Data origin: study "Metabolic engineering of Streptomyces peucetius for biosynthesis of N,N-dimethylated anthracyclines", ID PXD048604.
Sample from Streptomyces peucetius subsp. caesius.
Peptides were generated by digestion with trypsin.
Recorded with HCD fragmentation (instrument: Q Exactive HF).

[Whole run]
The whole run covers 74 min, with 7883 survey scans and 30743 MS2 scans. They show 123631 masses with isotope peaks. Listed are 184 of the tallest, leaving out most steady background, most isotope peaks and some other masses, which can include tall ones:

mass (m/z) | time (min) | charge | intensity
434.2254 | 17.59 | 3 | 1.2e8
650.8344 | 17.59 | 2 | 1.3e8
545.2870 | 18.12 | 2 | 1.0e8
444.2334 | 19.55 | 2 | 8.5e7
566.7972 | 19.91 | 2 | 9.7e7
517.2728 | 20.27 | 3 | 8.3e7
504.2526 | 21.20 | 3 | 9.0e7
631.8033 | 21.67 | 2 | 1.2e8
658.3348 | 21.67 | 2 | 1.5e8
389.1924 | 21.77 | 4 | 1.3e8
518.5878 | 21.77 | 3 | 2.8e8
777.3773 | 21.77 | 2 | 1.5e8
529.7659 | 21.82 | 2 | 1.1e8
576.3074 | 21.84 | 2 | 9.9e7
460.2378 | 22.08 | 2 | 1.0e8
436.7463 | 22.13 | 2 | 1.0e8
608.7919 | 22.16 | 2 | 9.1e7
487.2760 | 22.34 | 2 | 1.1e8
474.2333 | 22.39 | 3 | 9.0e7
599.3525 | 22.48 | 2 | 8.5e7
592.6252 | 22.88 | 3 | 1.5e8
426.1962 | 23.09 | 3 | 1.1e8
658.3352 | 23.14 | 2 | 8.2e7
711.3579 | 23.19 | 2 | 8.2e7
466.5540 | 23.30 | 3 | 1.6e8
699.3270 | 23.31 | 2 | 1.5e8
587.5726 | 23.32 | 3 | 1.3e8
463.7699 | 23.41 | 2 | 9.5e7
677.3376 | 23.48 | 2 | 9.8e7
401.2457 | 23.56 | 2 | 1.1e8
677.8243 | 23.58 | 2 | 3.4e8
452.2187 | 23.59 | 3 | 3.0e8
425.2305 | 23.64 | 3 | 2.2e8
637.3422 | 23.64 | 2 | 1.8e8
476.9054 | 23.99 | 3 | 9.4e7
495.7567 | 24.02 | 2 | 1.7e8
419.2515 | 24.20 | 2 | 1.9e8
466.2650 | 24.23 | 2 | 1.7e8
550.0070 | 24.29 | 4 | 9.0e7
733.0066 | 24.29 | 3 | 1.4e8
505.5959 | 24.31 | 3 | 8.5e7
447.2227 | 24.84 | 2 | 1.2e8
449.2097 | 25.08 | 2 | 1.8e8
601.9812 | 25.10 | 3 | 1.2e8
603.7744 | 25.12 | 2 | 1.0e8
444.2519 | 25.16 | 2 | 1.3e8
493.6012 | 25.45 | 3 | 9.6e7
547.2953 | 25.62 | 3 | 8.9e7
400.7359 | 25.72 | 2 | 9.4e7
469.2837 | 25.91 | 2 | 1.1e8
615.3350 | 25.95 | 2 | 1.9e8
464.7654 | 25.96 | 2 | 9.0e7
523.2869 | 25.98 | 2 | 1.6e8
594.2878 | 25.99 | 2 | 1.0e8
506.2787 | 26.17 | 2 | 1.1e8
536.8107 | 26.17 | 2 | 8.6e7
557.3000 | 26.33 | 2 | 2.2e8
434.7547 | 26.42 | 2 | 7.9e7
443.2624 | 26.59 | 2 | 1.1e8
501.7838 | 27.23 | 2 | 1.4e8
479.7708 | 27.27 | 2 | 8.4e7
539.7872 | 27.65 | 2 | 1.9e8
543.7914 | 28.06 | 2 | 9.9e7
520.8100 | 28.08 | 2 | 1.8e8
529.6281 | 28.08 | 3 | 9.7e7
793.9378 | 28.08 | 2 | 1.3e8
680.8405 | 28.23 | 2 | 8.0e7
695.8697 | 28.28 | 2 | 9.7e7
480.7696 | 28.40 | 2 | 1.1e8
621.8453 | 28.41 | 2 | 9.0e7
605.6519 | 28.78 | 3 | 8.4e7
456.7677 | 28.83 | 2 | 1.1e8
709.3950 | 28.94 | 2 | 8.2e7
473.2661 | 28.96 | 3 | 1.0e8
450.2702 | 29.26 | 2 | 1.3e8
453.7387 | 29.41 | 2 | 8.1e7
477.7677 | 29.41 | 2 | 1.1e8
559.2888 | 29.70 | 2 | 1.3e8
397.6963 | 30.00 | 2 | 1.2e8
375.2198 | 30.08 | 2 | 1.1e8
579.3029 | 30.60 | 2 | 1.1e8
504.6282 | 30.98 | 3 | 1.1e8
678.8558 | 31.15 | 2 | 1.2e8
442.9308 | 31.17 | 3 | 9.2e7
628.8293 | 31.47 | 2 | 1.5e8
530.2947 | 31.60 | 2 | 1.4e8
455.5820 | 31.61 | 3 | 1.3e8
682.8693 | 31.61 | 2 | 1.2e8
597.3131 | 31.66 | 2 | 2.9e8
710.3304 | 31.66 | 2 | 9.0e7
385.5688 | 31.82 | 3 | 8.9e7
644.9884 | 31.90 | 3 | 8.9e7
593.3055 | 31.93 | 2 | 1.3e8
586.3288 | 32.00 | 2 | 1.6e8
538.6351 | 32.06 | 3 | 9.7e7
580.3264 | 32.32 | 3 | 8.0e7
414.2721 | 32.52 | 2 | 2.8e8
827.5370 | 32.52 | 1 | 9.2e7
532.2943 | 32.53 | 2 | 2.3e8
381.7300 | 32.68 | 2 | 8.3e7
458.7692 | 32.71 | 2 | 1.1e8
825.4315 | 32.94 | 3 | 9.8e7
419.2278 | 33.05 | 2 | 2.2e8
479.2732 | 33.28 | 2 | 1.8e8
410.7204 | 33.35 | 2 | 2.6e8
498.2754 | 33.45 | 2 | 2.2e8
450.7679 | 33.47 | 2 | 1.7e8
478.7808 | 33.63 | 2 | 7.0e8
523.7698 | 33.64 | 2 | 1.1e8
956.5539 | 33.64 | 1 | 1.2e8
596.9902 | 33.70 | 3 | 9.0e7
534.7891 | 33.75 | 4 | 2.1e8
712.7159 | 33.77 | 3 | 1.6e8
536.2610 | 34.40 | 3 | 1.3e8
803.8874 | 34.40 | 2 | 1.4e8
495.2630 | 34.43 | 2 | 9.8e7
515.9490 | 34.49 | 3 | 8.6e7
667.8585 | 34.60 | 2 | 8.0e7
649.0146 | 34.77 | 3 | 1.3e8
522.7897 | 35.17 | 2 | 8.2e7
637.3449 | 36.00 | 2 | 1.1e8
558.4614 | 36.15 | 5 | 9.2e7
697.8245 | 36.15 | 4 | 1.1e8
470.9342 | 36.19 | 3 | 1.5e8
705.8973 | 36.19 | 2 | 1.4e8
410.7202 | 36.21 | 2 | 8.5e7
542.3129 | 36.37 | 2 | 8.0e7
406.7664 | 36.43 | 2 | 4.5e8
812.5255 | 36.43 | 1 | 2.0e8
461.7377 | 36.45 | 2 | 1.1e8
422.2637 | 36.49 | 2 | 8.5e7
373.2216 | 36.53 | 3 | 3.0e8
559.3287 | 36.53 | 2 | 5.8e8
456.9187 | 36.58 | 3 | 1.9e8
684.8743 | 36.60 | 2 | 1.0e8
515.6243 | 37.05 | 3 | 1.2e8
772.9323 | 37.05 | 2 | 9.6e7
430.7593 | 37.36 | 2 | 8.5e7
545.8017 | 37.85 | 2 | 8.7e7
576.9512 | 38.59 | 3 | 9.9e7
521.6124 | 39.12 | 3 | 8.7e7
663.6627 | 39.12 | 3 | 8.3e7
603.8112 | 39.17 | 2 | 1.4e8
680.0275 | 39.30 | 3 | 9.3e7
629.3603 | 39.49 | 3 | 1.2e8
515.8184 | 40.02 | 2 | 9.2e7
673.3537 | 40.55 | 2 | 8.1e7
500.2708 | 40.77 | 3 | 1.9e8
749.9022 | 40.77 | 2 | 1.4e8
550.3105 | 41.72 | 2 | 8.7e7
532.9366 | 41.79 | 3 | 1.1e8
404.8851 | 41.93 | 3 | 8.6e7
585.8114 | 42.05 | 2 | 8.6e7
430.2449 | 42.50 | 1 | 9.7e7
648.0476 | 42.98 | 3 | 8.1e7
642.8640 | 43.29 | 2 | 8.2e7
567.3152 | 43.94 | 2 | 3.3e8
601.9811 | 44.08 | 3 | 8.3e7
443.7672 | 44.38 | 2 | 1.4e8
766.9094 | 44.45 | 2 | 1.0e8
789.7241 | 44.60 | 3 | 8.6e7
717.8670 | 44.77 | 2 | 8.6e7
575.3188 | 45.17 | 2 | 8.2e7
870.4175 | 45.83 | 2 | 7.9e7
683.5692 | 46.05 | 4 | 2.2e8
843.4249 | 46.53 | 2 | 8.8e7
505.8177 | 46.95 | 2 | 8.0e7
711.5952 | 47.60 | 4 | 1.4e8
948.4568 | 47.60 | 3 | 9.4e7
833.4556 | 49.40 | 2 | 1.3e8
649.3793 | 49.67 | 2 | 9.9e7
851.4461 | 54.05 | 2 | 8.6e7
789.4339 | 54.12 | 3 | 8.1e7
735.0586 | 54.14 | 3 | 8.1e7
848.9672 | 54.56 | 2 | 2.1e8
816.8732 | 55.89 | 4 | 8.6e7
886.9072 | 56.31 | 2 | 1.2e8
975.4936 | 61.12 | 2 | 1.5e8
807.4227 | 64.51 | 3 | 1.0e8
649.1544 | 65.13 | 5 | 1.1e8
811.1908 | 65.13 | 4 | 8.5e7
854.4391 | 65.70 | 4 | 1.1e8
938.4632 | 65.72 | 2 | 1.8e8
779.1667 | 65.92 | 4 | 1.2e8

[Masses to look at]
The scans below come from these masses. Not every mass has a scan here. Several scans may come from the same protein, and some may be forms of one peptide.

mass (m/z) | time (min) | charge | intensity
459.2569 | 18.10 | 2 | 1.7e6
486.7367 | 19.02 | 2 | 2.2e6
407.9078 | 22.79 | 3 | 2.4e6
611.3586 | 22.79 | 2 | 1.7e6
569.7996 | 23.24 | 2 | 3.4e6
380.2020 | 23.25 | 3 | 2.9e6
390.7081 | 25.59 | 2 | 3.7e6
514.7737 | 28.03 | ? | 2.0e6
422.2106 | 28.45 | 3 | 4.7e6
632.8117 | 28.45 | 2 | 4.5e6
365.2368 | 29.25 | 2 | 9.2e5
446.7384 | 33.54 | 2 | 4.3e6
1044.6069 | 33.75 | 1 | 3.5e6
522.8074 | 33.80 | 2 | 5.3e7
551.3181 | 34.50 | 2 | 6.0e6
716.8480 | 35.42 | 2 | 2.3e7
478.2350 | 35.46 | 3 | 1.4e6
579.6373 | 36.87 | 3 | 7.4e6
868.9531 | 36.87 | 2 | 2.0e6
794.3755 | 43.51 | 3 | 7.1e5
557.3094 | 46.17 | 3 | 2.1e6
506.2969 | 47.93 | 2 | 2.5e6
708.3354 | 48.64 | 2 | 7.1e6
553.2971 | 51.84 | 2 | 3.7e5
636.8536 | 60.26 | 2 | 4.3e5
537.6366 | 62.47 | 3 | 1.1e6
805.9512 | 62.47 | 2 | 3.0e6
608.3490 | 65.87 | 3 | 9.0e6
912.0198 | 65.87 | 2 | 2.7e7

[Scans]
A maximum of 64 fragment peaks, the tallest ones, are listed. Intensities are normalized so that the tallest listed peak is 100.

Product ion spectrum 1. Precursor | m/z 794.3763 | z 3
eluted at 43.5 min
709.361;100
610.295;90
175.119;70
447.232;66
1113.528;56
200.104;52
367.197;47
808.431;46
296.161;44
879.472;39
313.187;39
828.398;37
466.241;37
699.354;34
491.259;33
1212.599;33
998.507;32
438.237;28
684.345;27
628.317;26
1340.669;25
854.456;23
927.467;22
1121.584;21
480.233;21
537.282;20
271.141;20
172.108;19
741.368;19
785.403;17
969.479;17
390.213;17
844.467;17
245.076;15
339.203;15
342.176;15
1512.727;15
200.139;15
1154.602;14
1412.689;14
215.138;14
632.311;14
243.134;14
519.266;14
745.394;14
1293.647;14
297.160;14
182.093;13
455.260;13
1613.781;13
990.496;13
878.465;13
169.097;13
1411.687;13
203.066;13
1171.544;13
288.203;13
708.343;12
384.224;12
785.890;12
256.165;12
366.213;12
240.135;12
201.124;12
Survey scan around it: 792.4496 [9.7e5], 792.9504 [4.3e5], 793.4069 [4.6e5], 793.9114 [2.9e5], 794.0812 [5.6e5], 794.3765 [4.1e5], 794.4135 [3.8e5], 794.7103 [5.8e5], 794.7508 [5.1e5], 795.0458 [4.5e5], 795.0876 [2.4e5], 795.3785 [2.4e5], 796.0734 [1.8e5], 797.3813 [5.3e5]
Candidates, best first: unknown

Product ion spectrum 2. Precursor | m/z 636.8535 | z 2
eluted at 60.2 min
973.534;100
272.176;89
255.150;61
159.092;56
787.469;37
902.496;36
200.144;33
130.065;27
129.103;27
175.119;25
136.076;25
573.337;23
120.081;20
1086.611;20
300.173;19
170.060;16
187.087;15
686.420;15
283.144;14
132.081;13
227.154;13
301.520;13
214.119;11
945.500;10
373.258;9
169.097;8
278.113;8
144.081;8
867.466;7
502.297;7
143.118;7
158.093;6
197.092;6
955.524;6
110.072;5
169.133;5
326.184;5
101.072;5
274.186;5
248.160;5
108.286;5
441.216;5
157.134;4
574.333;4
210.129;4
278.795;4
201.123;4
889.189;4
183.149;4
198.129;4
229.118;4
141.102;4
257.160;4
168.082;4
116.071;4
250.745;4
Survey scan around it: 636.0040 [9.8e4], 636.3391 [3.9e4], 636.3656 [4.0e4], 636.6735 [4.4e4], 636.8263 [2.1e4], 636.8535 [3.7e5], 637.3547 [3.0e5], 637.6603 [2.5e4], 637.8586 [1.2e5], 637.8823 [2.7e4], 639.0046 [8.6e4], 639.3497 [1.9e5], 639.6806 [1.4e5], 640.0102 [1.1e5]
Candidates, best first:
* WLADTLAEVVR [near certain]
Assigned peaks: y9 973.534, a2 272.176, immonium W 159.092, y7 787.469, y8 902.496, y1 175.119, y5 573.337, y10 1086.611, b2 300.173, y6 686.420, y3 373.258, y4 502.297, y1-NH3 158.093, y9-H2O 955.524, y2 274.186, internal-EV-CO 201.123, internal-EV 229.118, y2-NH3 257.160

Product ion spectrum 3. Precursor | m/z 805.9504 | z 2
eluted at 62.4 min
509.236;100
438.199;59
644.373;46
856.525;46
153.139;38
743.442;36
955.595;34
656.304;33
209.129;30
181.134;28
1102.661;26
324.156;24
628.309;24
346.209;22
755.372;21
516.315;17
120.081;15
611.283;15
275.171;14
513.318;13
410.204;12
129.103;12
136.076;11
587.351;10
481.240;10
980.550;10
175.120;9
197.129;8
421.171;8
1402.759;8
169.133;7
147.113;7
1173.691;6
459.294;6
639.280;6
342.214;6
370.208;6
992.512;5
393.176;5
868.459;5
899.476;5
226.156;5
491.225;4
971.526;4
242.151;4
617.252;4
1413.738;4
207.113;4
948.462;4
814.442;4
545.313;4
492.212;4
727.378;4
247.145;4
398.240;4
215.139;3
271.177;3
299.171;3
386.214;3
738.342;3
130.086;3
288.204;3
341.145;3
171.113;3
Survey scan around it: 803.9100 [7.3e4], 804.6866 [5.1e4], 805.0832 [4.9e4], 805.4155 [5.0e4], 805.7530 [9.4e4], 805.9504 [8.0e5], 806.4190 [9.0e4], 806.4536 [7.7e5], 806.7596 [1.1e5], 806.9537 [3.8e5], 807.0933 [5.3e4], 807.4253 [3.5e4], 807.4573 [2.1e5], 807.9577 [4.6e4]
Candidates, best first:
* PAHNAYVIVGAGLAGAK isolated at M+2 [very likely]
* PAHN[+0.9840]AYVIVGAGLAGAK isolated at M+1 [long shot]
The 1 Da shift has two readings: isotope or deamidation.
Source protein: FAD-dependent oxidoreductase (OGH68_33295, A0ABY6IJ51)
Assigned peaks (first sequence): y8 644.373, y10 856.525, y9 743.442, y11 955.595, y4 346.209, y6 516.315, y3 275.171, y1-H2O 129.103, immonium Y 136.076, y7 587.351, y1 147.113, y5 459.294, internal-AGL 242.151, internal-GAGL 299.171, y1-NH3 130.086

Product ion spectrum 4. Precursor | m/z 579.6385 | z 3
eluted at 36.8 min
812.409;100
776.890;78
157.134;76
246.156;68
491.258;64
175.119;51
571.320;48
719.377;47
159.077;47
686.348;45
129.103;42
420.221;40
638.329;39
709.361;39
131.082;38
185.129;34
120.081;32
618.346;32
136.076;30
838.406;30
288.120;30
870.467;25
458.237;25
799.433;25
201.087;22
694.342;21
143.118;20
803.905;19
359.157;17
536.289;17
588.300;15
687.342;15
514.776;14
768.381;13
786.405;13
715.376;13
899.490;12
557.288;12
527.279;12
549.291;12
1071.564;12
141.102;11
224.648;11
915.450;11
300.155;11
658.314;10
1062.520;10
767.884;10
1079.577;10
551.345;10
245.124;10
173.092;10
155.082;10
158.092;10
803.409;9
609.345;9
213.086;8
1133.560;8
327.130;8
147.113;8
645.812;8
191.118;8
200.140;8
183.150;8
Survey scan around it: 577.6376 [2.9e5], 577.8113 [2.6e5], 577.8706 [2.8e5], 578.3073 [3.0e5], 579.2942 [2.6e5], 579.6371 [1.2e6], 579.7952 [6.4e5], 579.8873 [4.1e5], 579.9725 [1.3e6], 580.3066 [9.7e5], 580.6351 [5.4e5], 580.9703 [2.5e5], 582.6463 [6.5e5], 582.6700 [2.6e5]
Candidates, best first: unidentified

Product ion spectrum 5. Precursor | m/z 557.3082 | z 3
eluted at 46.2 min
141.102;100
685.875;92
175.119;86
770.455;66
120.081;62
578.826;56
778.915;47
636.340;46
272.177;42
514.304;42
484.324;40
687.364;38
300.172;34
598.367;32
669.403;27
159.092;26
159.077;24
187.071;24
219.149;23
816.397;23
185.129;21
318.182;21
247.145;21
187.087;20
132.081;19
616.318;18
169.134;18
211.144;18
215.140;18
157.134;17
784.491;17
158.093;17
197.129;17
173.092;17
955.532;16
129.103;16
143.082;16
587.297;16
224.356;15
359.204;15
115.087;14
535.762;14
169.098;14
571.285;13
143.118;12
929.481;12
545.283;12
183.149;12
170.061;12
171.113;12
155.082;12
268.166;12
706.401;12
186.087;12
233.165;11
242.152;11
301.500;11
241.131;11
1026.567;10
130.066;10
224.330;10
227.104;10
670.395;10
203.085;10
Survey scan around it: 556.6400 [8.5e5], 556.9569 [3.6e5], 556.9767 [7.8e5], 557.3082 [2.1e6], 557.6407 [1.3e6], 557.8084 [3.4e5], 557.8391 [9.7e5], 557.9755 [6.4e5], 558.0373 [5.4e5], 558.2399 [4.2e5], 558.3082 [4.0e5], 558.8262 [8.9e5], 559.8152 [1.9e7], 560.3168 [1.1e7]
Candidates, best first:
* LWVDETRPLLQGSR [near certain]
Source protein: Methylthioribose-1-phosphate isomerase (mtnA, A0ABY6I612)
Assigned peaks: y12++ 685.875, y1 175.119, y7 770.455, y10++ 578.826, y13++ 778.915, y11++ 636.340, a2 272.177, y9++ 514.304, b2 300.172, immonium W 159.092, y1-NH3 158.093

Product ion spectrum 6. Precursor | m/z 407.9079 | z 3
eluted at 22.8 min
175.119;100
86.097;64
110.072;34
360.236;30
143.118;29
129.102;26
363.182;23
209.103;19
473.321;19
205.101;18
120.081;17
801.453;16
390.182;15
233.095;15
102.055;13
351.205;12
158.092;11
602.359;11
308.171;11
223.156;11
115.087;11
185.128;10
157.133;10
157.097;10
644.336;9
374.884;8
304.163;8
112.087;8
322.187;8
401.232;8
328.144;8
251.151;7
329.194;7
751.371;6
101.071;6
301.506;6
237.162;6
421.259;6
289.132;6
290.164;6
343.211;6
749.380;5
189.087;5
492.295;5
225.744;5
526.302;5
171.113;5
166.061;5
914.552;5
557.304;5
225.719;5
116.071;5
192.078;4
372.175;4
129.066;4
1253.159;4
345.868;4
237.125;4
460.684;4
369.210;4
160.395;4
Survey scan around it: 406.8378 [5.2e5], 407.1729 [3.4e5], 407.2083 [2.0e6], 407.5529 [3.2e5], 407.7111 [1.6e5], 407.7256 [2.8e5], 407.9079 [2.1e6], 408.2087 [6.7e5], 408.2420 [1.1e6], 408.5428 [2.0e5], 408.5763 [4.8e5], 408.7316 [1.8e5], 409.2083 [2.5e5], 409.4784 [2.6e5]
Candidates, best first:
* VAHIAQELGKR [near certain]
Assigned peaks: y1 175.119, immonium L/I 86.097, immonium H 110.072, y3 360.236, a2 143.118, internal-AH 209.103, y4 473.321, y7 801.453, immonium E 102.055, y9+++ 351.205, y1-NH3 158.092, y5 602.359, b3 308.171, internal-HI-CO 223.156, internal-IA 185.128, internal-IA-CO 157.133, y10+++ 374.884, immonium R-NH3 112.087, internal-AHI 322.187, y7++ 401.232, internal-HI 251.151, immonium Q 101.071, y4++ 237.162, b4 421.259, b3-H2O 290.164, y3-NH3 343.211, b7 749.380, b5 492.295, y9++ 526.302, b2 171.113, y8 914.552

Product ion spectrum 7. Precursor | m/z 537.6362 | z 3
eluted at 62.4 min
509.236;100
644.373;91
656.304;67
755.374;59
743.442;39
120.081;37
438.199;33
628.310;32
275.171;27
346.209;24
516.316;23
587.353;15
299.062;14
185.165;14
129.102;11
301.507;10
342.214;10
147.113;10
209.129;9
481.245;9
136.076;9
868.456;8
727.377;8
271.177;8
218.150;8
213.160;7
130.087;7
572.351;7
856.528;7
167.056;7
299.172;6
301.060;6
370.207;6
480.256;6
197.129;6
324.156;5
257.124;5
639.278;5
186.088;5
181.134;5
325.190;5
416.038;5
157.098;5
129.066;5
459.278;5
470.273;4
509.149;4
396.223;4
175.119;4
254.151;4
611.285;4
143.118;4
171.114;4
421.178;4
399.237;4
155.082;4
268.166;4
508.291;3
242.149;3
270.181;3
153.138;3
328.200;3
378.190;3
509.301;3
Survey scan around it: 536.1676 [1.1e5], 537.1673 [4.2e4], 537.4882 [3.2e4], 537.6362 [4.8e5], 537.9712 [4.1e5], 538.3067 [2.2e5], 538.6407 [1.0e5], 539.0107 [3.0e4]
Candidates, best first:
* PAHNAYVIVGAGLAGAK isolated at M+2 [very likely]
Source protein: FAD-dependent oxidoreductase (OGH68_33295, A0ABY6IJ51)
Assigned peaks: y8 644.373, y9 743.442, y3 275.171, y4 346.209, y6 516.316, y7 587.353, y1-H2O 129.102, y1 147.113, immonium Y 136.076, y2 218.150, y1-NH3 130.087, y10 856.528, internal-GAGL 299.172, internal-GAG 186.088, internal-AGL 242.149, internal-IVG 270.181, y4-H2O 328.200

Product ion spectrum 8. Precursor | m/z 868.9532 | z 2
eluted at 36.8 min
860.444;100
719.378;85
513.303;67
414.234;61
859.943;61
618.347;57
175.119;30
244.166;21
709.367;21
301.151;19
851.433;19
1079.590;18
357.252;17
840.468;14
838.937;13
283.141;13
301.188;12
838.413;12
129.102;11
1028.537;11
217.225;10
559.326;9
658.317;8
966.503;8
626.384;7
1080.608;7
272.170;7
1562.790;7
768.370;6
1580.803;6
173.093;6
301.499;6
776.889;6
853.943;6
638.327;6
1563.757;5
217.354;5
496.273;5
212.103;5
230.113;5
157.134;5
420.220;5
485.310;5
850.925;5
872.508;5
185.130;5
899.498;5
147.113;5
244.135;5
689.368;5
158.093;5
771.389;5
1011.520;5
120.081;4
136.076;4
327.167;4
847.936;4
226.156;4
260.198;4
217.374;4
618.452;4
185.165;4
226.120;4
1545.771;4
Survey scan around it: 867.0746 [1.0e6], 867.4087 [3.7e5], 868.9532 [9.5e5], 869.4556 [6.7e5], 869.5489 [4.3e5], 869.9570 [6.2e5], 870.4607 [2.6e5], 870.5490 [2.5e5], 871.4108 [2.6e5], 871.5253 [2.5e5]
Candidates, best first: no peptide assigned

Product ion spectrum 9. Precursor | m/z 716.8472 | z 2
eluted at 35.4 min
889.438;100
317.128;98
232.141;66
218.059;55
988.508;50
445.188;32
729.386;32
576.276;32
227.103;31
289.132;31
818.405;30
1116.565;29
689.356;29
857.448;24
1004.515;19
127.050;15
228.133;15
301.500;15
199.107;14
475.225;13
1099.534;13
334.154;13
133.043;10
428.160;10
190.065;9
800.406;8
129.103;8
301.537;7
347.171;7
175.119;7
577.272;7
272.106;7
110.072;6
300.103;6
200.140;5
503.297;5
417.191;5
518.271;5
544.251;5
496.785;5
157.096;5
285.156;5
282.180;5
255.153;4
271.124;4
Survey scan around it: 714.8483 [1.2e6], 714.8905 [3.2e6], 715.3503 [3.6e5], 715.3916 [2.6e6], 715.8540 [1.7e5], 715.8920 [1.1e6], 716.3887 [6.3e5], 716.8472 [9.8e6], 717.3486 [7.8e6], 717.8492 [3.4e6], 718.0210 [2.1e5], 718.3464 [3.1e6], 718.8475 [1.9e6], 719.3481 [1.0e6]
Candidates, best first:
* C[+57.0215]GVQVAEITGADGR [near certain]
Source protein: FAD-dependent oxidoreductase (OGH68_33295, A0ABY6IJ51)
Assigned peaks: y9 889.438, b3 317.128, y2 232.141, b2 218.059, y10 988.508, b4 445.188, y6 576.276, a3 289.132, y8 818.405, y11 1116.565, y7 689.356, internal-VQ 228.133, y5 475.225, y11-NH3 1099.534, a1 133.043, b4-NH3 428.160, a2 190.065, internal-GV-CO 129.103, y3 347.171, y1 175.119, internal-VQ-CO 200.140, a4 417.191, b5 544.251, internal-GV 157.096, internal-GVQ 285.156

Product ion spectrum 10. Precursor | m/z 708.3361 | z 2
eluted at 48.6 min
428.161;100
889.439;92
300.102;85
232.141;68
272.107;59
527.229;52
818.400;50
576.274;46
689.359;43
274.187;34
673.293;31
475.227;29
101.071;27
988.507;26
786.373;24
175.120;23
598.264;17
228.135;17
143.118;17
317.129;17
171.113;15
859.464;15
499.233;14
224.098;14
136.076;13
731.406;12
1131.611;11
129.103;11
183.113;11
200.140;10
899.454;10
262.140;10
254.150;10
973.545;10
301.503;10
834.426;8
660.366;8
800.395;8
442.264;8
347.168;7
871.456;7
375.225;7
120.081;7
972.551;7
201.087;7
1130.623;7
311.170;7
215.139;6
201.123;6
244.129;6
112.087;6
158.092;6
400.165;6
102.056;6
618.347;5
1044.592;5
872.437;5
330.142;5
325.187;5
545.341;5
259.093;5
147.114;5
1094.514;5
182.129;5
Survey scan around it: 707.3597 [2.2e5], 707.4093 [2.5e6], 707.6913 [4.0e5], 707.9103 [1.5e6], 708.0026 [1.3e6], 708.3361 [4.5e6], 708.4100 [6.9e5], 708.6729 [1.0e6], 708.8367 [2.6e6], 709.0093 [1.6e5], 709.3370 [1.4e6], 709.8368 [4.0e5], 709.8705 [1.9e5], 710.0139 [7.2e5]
Compared with scan 9, this peptide measures about 17.02 Da lighter. Recurring here: scan 9's y2, y3, y5, y6, y7, y8, y9 and y10. Shifted by that mass: scan 9's b3 to 300.102, b4 to 428.161, b5 to 527.229.
Candidates, best first:
* C[+39.9949]GVQVAEITGADGR [likely]
Source protein: FAD-dependent oxidoreductase (OGH68_33295, A0ABY6IJ51), if the peptide is right
Assigned peaks: b4 428.161, y9 889.439, b3 300.102, y2 232.141, a3 272.107, b5 527.229, y8 818.400, y6 576.274, y7 689.359, y5 475.227, immonium Q 101.071, y10 988.507, y1 175.120, b6 598.264, internal-VQ 228.135, internal-VA-CO 143.118, internal-VA 171.113, a5 499.233, internal-VQ-CO 200.140, y8-H2O 800.395, y3 347.168, internal-AE 201.087, internal-IT 215.139, immonium R-NH3 112.087, y1-NH3 158.092, a4 400.165, immonium E 102.056, y3-NH3 330.142

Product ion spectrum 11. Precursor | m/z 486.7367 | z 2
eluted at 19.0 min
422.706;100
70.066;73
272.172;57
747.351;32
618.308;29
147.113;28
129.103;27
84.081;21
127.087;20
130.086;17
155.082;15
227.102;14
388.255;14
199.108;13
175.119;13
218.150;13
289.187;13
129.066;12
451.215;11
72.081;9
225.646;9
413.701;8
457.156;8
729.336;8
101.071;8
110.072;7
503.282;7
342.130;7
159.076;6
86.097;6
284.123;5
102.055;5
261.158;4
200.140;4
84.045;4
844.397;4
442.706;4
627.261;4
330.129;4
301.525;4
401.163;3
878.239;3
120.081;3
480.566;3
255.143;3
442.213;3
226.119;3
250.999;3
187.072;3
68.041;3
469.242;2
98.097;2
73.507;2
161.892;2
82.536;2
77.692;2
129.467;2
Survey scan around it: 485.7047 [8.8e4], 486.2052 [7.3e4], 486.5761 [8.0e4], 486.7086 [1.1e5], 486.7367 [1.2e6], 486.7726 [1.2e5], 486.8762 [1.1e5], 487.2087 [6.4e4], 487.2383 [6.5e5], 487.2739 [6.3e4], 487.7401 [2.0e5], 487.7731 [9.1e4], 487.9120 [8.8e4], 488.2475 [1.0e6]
Candidates, best first:
* AGPEDDVAAK [near certain]
Assigned peaks: y8++ 422.706, immonium P 70.066, y7 747.351, y6 618.308, y1 147.113, y1-H2O 129.103, immonium K-NH3 84.081, internal-GP-CO 127.087, y1-NH3 130.086, internal-GP 155.082, internal-PE 227.102, y4 388.255, internal-PE-CO 199.108, y2 218.150, y3 289.187, b2 129.066, y9++ 451.215, immonium V 72.081, y8-H2O++ 413.701, internal-PEDD 457.156, y7-H2O 729.336, a2 101.071, y5 503.282, internal-PED 342.130, internal-GPE 284.123, immonium E 102.055, y2-H2O 200.140, immonium E-H2O 84.045, y8 844.397, y9-NH3++ 442.706, internal-PEDDVA 627.261, internal-DDV 330.129, y9-H2O++ 442.213, b3 226.119

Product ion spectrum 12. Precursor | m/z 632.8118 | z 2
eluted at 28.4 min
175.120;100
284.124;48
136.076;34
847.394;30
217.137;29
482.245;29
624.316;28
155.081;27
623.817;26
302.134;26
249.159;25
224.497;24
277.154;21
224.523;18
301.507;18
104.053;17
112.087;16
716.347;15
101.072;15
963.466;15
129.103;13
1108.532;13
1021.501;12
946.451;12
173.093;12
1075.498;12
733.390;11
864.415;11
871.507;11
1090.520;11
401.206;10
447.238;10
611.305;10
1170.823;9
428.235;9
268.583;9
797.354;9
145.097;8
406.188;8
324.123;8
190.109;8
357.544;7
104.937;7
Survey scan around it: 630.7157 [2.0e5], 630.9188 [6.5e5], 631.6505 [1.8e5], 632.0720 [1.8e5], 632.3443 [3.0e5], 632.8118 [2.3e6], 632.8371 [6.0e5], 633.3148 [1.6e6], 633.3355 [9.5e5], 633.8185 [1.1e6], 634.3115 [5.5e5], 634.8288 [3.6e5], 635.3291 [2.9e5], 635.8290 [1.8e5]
Candidates, best first:
* ATEVMAEAMRR [near certain]
Assigned peaks: y1 175.120, b3-H2O 284.124, y7-NH3 847.394, y8++ 482.245, precursor-H2O++ M+1 624.316, b2-H2O 155.081, precursor-H2O++ 623.817, b3 302.134, immonium M 104.053, immonium R-NH3 112.087, y6-NH3 716.347, y8-NH3 946.451, b2 173.093, y9-NH3 1075.498, y6 733.390, y7 864.415, b10 1090.520, b4 401.206, a2 145.097

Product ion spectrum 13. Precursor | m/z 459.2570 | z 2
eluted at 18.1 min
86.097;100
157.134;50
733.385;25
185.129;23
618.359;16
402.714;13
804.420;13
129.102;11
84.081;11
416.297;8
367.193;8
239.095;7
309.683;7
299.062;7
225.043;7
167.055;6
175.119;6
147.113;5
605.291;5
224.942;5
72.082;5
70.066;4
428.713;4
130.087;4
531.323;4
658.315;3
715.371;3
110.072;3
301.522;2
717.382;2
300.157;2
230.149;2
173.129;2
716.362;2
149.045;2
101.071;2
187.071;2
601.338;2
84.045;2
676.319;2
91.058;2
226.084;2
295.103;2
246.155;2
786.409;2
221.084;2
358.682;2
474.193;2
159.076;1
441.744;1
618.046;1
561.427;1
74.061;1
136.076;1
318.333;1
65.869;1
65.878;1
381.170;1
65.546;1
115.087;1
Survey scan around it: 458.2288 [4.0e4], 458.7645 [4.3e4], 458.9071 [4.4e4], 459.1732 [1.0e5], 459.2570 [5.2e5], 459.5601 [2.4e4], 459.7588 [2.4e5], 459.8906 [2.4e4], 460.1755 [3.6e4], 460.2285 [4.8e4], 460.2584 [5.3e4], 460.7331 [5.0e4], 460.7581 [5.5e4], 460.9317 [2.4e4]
Candidates, best first:
* LADSDRIK [near certain]
Source protein: FAD-dependent oxidoreductase (OGH68_33295, A0ABY6IJ51)
Assigned peaks: immonium L/I 86.097, a2 157.134, y6 733.385, b2 185.129, y5 618.359, y7++ 402.714, y7 804.420, y1-H2O 129.102, immonium K-NH3 84.081, y3 416.297, y6++ 367.193, y5++ 309.683, y1 147.113, y1-NH3 130.087, y4 531.323, b6 658.315, y6-H2O 715.371, b3 300.157, y6-NH3 716.362, internal-AD 187.071, y7-H2O 786.409, y6-NH3++ 358.682, internal-DSDR 474.193, internal-AD-CO 159.076

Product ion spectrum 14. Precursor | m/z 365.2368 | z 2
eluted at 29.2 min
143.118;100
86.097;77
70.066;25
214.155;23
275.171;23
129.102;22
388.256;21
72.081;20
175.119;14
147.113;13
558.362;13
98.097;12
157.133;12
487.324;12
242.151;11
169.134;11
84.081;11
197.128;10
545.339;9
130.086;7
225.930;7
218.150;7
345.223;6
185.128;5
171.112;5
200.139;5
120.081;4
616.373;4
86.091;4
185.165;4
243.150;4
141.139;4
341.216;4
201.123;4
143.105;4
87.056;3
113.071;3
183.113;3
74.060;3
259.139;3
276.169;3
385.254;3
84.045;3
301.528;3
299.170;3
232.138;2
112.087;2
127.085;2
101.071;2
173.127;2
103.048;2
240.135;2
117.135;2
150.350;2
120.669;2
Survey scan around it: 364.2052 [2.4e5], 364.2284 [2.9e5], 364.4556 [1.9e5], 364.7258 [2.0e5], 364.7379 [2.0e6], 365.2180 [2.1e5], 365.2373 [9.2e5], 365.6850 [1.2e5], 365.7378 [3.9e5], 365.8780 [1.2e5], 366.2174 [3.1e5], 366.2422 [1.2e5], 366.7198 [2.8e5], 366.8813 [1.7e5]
Candidates, best first:
* LAGVLTR [near certain]
Source protein: GMP reductase (guaB1, A0ABY6I5N4)
Assigned peaks: immonium L/I 86.097, a3 214.155, immonium V 72.081, y1 175.119, a2 157.133, b3 242.151, y5 545.339, b2 185.128, y6 616.373, b4 341.216, immonium T 74.060, y2-NH3 259.139, y2 276.169, immonium R-NH3 112.087

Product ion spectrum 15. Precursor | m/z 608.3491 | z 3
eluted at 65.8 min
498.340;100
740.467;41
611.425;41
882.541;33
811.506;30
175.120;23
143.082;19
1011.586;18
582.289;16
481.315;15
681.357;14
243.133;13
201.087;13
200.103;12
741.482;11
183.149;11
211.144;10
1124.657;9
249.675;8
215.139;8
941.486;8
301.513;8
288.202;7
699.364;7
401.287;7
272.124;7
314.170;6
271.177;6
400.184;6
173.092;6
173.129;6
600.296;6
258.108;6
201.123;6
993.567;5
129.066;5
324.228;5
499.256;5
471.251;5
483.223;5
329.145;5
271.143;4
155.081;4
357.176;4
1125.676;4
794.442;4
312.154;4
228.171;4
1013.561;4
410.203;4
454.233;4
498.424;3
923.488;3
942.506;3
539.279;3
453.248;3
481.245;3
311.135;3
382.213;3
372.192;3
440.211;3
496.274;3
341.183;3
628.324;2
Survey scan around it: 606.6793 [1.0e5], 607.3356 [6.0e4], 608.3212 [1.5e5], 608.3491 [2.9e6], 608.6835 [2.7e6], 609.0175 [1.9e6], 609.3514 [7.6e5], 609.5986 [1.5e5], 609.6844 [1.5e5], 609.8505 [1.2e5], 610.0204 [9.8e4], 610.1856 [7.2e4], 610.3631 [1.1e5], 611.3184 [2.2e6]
Candidates, best first:
* AAGAEVTVLEAAELPLLR [near certain]
Source protein: FAD-dependent oxidoreductase (OGH68_33295, A0ABY6IJ51)
Assigned peaks: y4 498.340, y6 740.467, y5 611.425, y8 882.541, y7 811.506, y1 175.120, b2 143.082, y9 1011.586, b7-H2O 582.289, y4-NH3 481.315, b8-H2O 681.357, internal-LE 243.133, internal-AE 201.087, b3 200.103, internal-LP-CO 183.149, internal-LP 211.144, y4++ 249.675, internal-LE-CO 215.139, b10 941.486, y2 288.202, b8 699.364, y3 401.287, internal-EAA 272.124, internal-LEA 314.170, y2-NH3 271.177, b5 400.184, internal-AE-CO 173.092, internal-VT-CO 173.129, b7 600.296, internal-GAE 258.108, internal-VT 201.123, y9-H2O 993.567, internal-AG 129.066, internal-LPL 324.228, b6 499.256, internal-AGAE 329.145, b4 271.143, internal-GAEV 357.176, b9-H2O 794.442, b10-H2O 923.488, b6-H2O 481.245

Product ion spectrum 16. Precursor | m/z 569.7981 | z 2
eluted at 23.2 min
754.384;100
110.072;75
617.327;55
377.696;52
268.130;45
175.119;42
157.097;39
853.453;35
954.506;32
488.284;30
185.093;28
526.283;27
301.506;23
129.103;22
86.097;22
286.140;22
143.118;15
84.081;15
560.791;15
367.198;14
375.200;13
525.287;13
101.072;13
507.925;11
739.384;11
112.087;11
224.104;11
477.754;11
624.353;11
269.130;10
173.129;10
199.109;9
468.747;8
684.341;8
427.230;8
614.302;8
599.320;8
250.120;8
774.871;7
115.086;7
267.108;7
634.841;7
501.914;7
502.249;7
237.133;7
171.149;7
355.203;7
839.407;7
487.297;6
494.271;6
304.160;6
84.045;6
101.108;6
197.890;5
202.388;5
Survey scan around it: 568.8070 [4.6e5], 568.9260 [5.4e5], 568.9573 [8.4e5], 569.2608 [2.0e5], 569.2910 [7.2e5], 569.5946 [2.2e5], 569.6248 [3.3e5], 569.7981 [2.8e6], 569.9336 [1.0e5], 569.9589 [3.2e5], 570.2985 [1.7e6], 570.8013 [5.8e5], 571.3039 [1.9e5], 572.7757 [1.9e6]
Candidates, best first:
* SPTVHELAER [near certain]
Source protein: RNA polymerase sigma factor SigF (OGH68_24525, A0ABY6IID1)
Assigned peaks: y6 754.384, immonium H 110.072, y5 617.327, y6++ 377.696, b3-H2O 268.130, y1 175.119, a2 157.097, y7 853.453, y8 954.506, y4 488.284, b2 185.093, y9++ 526.283, immonium L/I 86.097, b3 286.140, precursor-H2O++ 560.791, b4-H2O 367.198, y3 375.200, immonium R-NH3 112.087, y8++ 477.754, internal-PT 199.109, y8-H2O++ 468.747, y7++ 427.230, y5-H2O 599.320, internal-HE 267.108, internal-VH 237.133, y2 304.160, immonium E-H2O 84.045

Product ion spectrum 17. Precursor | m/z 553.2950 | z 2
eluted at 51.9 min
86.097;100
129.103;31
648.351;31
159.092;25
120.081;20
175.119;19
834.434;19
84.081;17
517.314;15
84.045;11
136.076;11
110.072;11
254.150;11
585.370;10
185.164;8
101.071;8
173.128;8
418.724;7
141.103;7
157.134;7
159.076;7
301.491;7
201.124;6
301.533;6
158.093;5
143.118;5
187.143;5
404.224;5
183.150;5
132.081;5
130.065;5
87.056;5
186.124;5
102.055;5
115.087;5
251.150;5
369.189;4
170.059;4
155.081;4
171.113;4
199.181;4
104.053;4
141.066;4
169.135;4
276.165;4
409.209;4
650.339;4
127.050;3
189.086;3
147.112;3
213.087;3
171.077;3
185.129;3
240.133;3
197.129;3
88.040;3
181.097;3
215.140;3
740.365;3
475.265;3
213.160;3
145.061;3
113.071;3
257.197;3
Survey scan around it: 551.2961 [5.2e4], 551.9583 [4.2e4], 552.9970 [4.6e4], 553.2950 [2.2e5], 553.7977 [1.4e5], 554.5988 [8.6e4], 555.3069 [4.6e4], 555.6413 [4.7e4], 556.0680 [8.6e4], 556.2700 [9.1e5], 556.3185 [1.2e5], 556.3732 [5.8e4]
Candidates, best first:
* GTLWMLQTR [near certain]
Assigned peaks: immonium L/I 86.097, y5 648.351, immonium W 159.092, y1 175.119, y6 834.434, y4 517.314, immonium Q-NH3 84.045, b3-H2O 254.150, immonium Q 101.071, b2 159.076, y1-NH3 158.093, internal-TL-CO 187.143, y3 404.224, immonium M 104.053, b2-H2O 141.066, y2 276.165, y6-NH3++ 409.209, internal-TL-H2O 197.129, internal-TL 215.140

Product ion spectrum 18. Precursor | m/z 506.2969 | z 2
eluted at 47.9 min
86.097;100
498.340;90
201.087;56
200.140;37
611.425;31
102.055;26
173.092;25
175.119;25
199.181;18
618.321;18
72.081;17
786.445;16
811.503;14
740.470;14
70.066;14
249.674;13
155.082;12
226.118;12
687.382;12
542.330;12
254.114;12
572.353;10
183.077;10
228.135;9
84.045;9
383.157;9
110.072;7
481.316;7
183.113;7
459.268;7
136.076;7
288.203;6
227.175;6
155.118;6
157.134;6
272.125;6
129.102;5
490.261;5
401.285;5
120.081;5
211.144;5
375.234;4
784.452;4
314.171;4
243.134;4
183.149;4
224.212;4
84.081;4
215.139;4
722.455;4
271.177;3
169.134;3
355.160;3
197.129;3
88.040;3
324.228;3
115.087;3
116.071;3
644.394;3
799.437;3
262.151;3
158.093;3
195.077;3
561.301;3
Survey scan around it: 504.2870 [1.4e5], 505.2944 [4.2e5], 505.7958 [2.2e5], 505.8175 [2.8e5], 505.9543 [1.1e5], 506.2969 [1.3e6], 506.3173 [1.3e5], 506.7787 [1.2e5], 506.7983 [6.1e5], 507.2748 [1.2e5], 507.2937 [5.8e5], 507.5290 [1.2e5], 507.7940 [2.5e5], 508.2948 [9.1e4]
Relative to scan 15, the neutral mass is about 811.45 Da lighter. Shared peaks include scan 15's y1, y2, y3, y4, y4++, y5, y6 and y7.
Candidates, best first:
* EAAELPLLR [near certain]
Source protein: FAD-dependent oxidoreductase (OGH68_33295, A0ABY6IJ51)
Assigned peaks: immonium L/I 86.097, y4 498.340, b2 201.087, y5 611.425, a1 102.055, a2 173.092, y1 175.119, internal-LL-CO 199.181, y7 811.503, y6 740.470, immonium P 70.066, y4++ 249.674, b3-H2O 254.114, b2-H2O 183.077, immonium E-H2O 84.045, b4-H2O 383.157, y4-NH3 481.316, y2 288.203, internal-LL 227.175, b3 272.125, y3 401.285, internal-LP 211.144, internal-AEL 314.171, internal-EL 243.134, internal-LP-CO 183.149, internal-EL-CO 215.139, y6-H2O 722.455, y2-NH3 271.177, internal-LPL 324.228, y1-NH3 158.093

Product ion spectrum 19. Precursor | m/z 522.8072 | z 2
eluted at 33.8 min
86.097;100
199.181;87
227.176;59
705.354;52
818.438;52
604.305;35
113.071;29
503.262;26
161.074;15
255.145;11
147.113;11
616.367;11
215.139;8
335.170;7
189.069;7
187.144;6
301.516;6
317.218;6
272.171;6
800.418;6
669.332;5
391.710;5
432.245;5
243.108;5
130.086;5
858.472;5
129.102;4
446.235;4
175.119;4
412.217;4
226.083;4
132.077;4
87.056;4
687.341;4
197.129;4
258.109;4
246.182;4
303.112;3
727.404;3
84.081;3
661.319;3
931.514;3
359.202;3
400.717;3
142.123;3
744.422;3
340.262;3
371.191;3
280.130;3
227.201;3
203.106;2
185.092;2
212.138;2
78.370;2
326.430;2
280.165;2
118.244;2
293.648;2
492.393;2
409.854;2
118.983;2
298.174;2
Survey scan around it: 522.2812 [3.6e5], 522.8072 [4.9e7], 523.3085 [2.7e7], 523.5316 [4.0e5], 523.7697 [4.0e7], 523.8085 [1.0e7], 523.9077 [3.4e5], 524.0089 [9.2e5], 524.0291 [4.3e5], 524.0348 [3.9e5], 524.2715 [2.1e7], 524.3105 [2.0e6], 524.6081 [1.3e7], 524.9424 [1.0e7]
Candidates, best first:
* LLLTTGSSPR [near certain]
Source protein: FAD-dependent oxidoreductase (OGH68_33295, A0ABY6IJ51)
Assigned peaks: immonium L/I 86.097, a2 199.181, b2 227.176, y7 705.354, y8 818.438, y6 604.305, y5 503.262, y2-NH3 255.145, internal-LT 215.139, internal-LT-CO 187.144, y2 272.171, y8-H2O 800.418, y4 446.235, y1 175.119, y7-H2O 687.341, internal-LT-H2O 197.129, y9 931.514, y3 359.202, y8-H2O++ 400.717, b3 340.262, internal-SP 185.092, y6-H2O++ 293.648
Probable second peptide in the scan: GMNQLADAVK, 2+, precursor 523.77. Ions: y1 147.113, b2 189.069, y2 246.182, b3 303.112, y3 317.218, y4 432.245, y6 616.367, y7 744.422, y8 858.472

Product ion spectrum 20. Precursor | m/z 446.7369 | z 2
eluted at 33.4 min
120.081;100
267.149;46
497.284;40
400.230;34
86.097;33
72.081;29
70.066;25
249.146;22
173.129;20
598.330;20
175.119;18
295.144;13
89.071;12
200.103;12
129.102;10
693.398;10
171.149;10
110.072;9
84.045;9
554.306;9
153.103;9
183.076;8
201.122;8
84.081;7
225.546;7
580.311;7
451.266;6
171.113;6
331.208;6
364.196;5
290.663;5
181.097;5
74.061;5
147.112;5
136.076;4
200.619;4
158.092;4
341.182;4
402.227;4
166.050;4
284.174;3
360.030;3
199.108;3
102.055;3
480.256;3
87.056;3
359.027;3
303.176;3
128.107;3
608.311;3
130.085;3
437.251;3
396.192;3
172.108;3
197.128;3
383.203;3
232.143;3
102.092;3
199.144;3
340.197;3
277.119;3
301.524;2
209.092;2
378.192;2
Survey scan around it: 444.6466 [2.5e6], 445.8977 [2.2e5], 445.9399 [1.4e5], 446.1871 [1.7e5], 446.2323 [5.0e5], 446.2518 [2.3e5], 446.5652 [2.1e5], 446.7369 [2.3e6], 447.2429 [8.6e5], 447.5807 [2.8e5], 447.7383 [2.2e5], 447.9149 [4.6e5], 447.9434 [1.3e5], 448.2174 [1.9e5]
Candidates, best first:
* FFTPPAGR [near certain]
Assigned peaks: immonium F 120.081, a2 267.149, y5 497.284, y4 400.230, immonium P 70.066, y5++ 249.146, y6 598.330, y1 175.119, b2 295.144, internal-TP-CO 171.113, y7-H2O++ 364.196, y6-H2O++ 290.663, internal-TP-H2O 181.097, immonium T 74.061, y4++ 200.619, y1-NH3 158.092, internal-TP 199.108, y5-NH3 480.256, y3 303.176, b3 396.192, y4-NH3 383.203, y2 232.143

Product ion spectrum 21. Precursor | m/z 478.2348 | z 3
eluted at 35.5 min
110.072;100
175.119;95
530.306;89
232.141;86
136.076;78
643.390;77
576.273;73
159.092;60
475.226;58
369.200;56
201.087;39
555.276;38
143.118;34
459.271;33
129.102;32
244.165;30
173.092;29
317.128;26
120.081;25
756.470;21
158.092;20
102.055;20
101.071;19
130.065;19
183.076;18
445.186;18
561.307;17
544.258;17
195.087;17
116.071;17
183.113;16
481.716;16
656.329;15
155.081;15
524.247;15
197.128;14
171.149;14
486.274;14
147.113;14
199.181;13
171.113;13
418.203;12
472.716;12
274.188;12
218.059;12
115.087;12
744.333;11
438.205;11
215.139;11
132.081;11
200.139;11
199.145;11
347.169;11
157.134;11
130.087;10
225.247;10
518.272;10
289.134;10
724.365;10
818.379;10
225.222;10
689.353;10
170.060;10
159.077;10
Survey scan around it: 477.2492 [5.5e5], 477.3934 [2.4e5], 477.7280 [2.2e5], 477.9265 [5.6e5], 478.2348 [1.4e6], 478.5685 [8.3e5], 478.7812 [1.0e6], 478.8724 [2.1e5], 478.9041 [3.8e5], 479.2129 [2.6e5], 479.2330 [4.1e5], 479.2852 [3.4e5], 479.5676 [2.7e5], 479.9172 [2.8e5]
The same neutral mass as scan 9, in a different charge state and at about the same time. The peaks in common include that scan's b4, b5, y1, y2, y3, y5, y6 and y7.
Candidates, best first:
* C[+57.0215]GVQVAEITGADGR [near certain]
Source protein: FAD-dependent oxidoreductase (OGH68_33295, A0ABY6IJ51)
Assigned peaks: y1 175.119, y2 232.141, y6 576.273, y5 475.226, b3 317.128, y1-NH3 158.092, immonium E 102.055, immonium Q 101.071, b4 445.186, b5 544.258, y4 418.203, b2 218.059, b7 744.333, y3 347.169, a3 289.134, y7 689.353
Probable second peptide in the scan: EAILANAVR, 2+, precursor 478.78. Ions: b2 201.087, y2 274.188, y4 459.271, y5 530.306, y6 643.390, y7 756.470

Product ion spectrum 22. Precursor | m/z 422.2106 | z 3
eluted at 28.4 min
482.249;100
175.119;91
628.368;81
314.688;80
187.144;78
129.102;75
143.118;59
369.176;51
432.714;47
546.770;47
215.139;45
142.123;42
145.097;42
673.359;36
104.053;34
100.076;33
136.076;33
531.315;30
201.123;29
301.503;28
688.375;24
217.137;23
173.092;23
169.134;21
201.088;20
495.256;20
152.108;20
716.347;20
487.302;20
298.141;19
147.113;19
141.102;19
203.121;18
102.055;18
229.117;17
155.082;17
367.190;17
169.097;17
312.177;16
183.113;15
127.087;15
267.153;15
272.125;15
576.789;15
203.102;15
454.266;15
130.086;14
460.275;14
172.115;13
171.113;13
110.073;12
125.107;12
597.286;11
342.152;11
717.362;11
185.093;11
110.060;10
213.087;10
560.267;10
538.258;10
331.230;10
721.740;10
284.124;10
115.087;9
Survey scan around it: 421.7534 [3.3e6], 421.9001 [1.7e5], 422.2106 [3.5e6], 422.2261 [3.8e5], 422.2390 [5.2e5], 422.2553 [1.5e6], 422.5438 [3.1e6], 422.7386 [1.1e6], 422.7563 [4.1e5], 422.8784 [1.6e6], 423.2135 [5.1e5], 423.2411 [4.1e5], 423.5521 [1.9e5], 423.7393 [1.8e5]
Same neutral mass as scan 12, in a different charge state and at about the same time. The peaks in common include scan 12's b2, y1 and y8++.
Candidates, best first:
* ATEVMAEAMRR [near certain]
Assigned peaks: y8++ 482.249, y1 175.119, y7++ 432.714, y9++ 546.770, a2 145.097, immonium M 104.053, b2 173.092, y6-NH3 716.347, immonium E 102.055, b2-H2O 155.082, y6++ 367.190, y4++ 267.153, internal-AEA 272.125, y10++ 597.286, y9-NH3++ 538.258, b3-H2O 284.124

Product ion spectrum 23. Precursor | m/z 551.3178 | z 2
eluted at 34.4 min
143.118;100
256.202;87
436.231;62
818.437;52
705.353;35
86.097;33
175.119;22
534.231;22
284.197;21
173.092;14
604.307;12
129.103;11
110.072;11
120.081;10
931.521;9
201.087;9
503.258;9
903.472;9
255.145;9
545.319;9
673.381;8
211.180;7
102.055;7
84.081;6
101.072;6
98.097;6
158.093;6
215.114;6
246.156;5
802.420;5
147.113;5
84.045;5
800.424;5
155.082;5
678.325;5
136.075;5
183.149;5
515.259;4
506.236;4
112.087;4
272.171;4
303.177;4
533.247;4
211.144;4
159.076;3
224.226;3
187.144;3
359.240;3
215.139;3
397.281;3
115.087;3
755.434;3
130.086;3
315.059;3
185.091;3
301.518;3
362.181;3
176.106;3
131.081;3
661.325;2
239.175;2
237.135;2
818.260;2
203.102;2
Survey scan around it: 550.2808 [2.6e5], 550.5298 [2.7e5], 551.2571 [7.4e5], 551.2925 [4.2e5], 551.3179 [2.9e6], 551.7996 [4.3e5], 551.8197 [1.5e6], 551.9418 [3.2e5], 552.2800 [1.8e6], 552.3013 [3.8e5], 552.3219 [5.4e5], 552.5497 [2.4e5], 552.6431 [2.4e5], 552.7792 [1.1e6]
Against scan 19, this peptide measures about 57.02 Da heavier. Recurring here: scan 19's y1, y2, y5, y6, y7, y8 and y9. Shifted by that mass: that scan's b2 to 284.197, b3 to 397.281.
Candidates, best first:
* [+57.0215]-LLLTTGSSPR [very likely]
Source protein: FAD-dependent oxidoreductase (OGH68_33295, A0ABY6IJ51)
Assigned peaks: a1 143.118, a2 256.202, y8 818.437, y7 705.353, immonium L/I 86.097, y1 175.119, b2 284.197, y6 604.307, y9 931.521, y5 503.258, y2-NH3 255.145, y1-NH3 158.093, y8-H2O 800.424, immonium R-NH3 112.087, y2 272.171, internal-TG 159.076, internal-LT-CO 187.144, internal-LT 215.139, b3 397.281, internal-SP 185.091, internal-TG-CO 131.081, internal-TT 203.102

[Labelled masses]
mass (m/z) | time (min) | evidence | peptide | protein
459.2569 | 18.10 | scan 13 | LADSDRIK | FAD-dependent oxidoreductase (A0ABY6IJ51)
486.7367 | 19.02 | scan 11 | AGPEDDVAAK | -
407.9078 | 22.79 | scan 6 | VAHIAQELGKR | -
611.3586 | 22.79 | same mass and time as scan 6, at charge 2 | VAHIAQELGKR | -
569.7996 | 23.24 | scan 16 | SPTVHELAER | RNA polymerase sigma factor SigF (A0ABY6IID1)
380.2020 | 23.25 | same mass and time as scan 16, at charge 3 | SPTVHELAER | RNA polymerase sigma factor SigF (A0ABY6IID1)
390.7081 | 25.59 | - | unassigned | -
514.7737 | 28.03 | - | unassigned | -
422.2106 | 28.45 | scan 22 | ATEVMAEAMRR | -
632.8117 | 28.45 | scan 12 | ATEVMAEAMRR | -
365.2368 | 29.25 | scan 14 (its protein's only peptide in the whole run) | LAGVLTR | guaB1 (rests on one peptide)
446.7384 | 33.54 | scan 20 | FFTPPAGR | -
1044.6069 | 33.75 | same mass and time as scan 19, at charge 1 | LLLTTGSSPR | FAD-dependent oxidoreductase (A0ABY6IJ51)
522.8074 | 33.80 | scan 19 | LLLTTGSSPR | FAD-dependent oxidoreductase (A0ABY6IJ51)
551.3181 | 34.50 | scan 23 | [+57.0215]-LLLTTGSSPR | FAD-dependent oxidoreductase (A0ABY6IJ51)
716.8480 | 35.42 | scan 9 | C[+57.0215]GVQVAEITGADGR | FAD-dependent oxidoreductase (A0ABY6IJ51)
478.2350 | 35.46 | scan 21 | C[+57.0215]GVQVAEITGADGR | FAD-dependent oxidoreductase (A0ABY6IJ51)
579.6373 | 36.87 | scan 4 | unassigned | -
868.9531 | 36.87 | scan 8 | unassigned | -
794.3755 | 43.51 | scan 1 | unassigned | -
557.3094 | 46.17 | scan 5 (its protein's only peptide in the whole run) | LWVDETRPLLQGSR | mtnA (rests on one peptide)
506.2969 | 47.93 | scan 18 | EAAELPLLR | FAD-dependent oxidoreductase (A0ABY6IJ51)
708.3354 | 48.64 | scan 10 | C[+39.9949]GVQVAEITGADGR (uncertain) | FAD-dependent oxidoreductase (A0ABY6IJ51), if the peptide is right
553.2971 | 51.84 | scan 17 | GTLWMLQTR | -
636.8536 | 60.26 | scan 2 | WLADTLAEVVR | -
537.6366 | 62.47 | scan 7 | PAHNAYVIVGAGLAGAK isolated at M+2 | FAD-dependent oxidoreductase (A0ABY6IJ51)
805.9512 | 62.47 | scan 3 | PAHNAYVIVGAGLAGAK isolated at M+2 | FAD-dependent oxidoreductase (A0ABY6IJ51)
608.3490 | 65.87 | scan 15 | AAGAEVTVLEAAELPLLR | FAD-dependent oxidoreductase (A0ABY6IJ51)
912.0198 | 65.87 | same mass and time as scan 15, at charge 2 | AAGAEVTVLEAAELPLLR | FAD-dependent oxidoreductase (A0ABY6IJ51)

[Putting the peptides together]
- Scans 3, 7, 9, 13, 15, 18, 19, 21 and 23: 6 peptides of FAD-dependent oxidoreductase (OGH68_33295, A0ABY6IJ51). These scans cover residues 2-18, 106-115, 133-140, 167-184 and 207-220 of its 409 residues. Scan 10 may belong here too.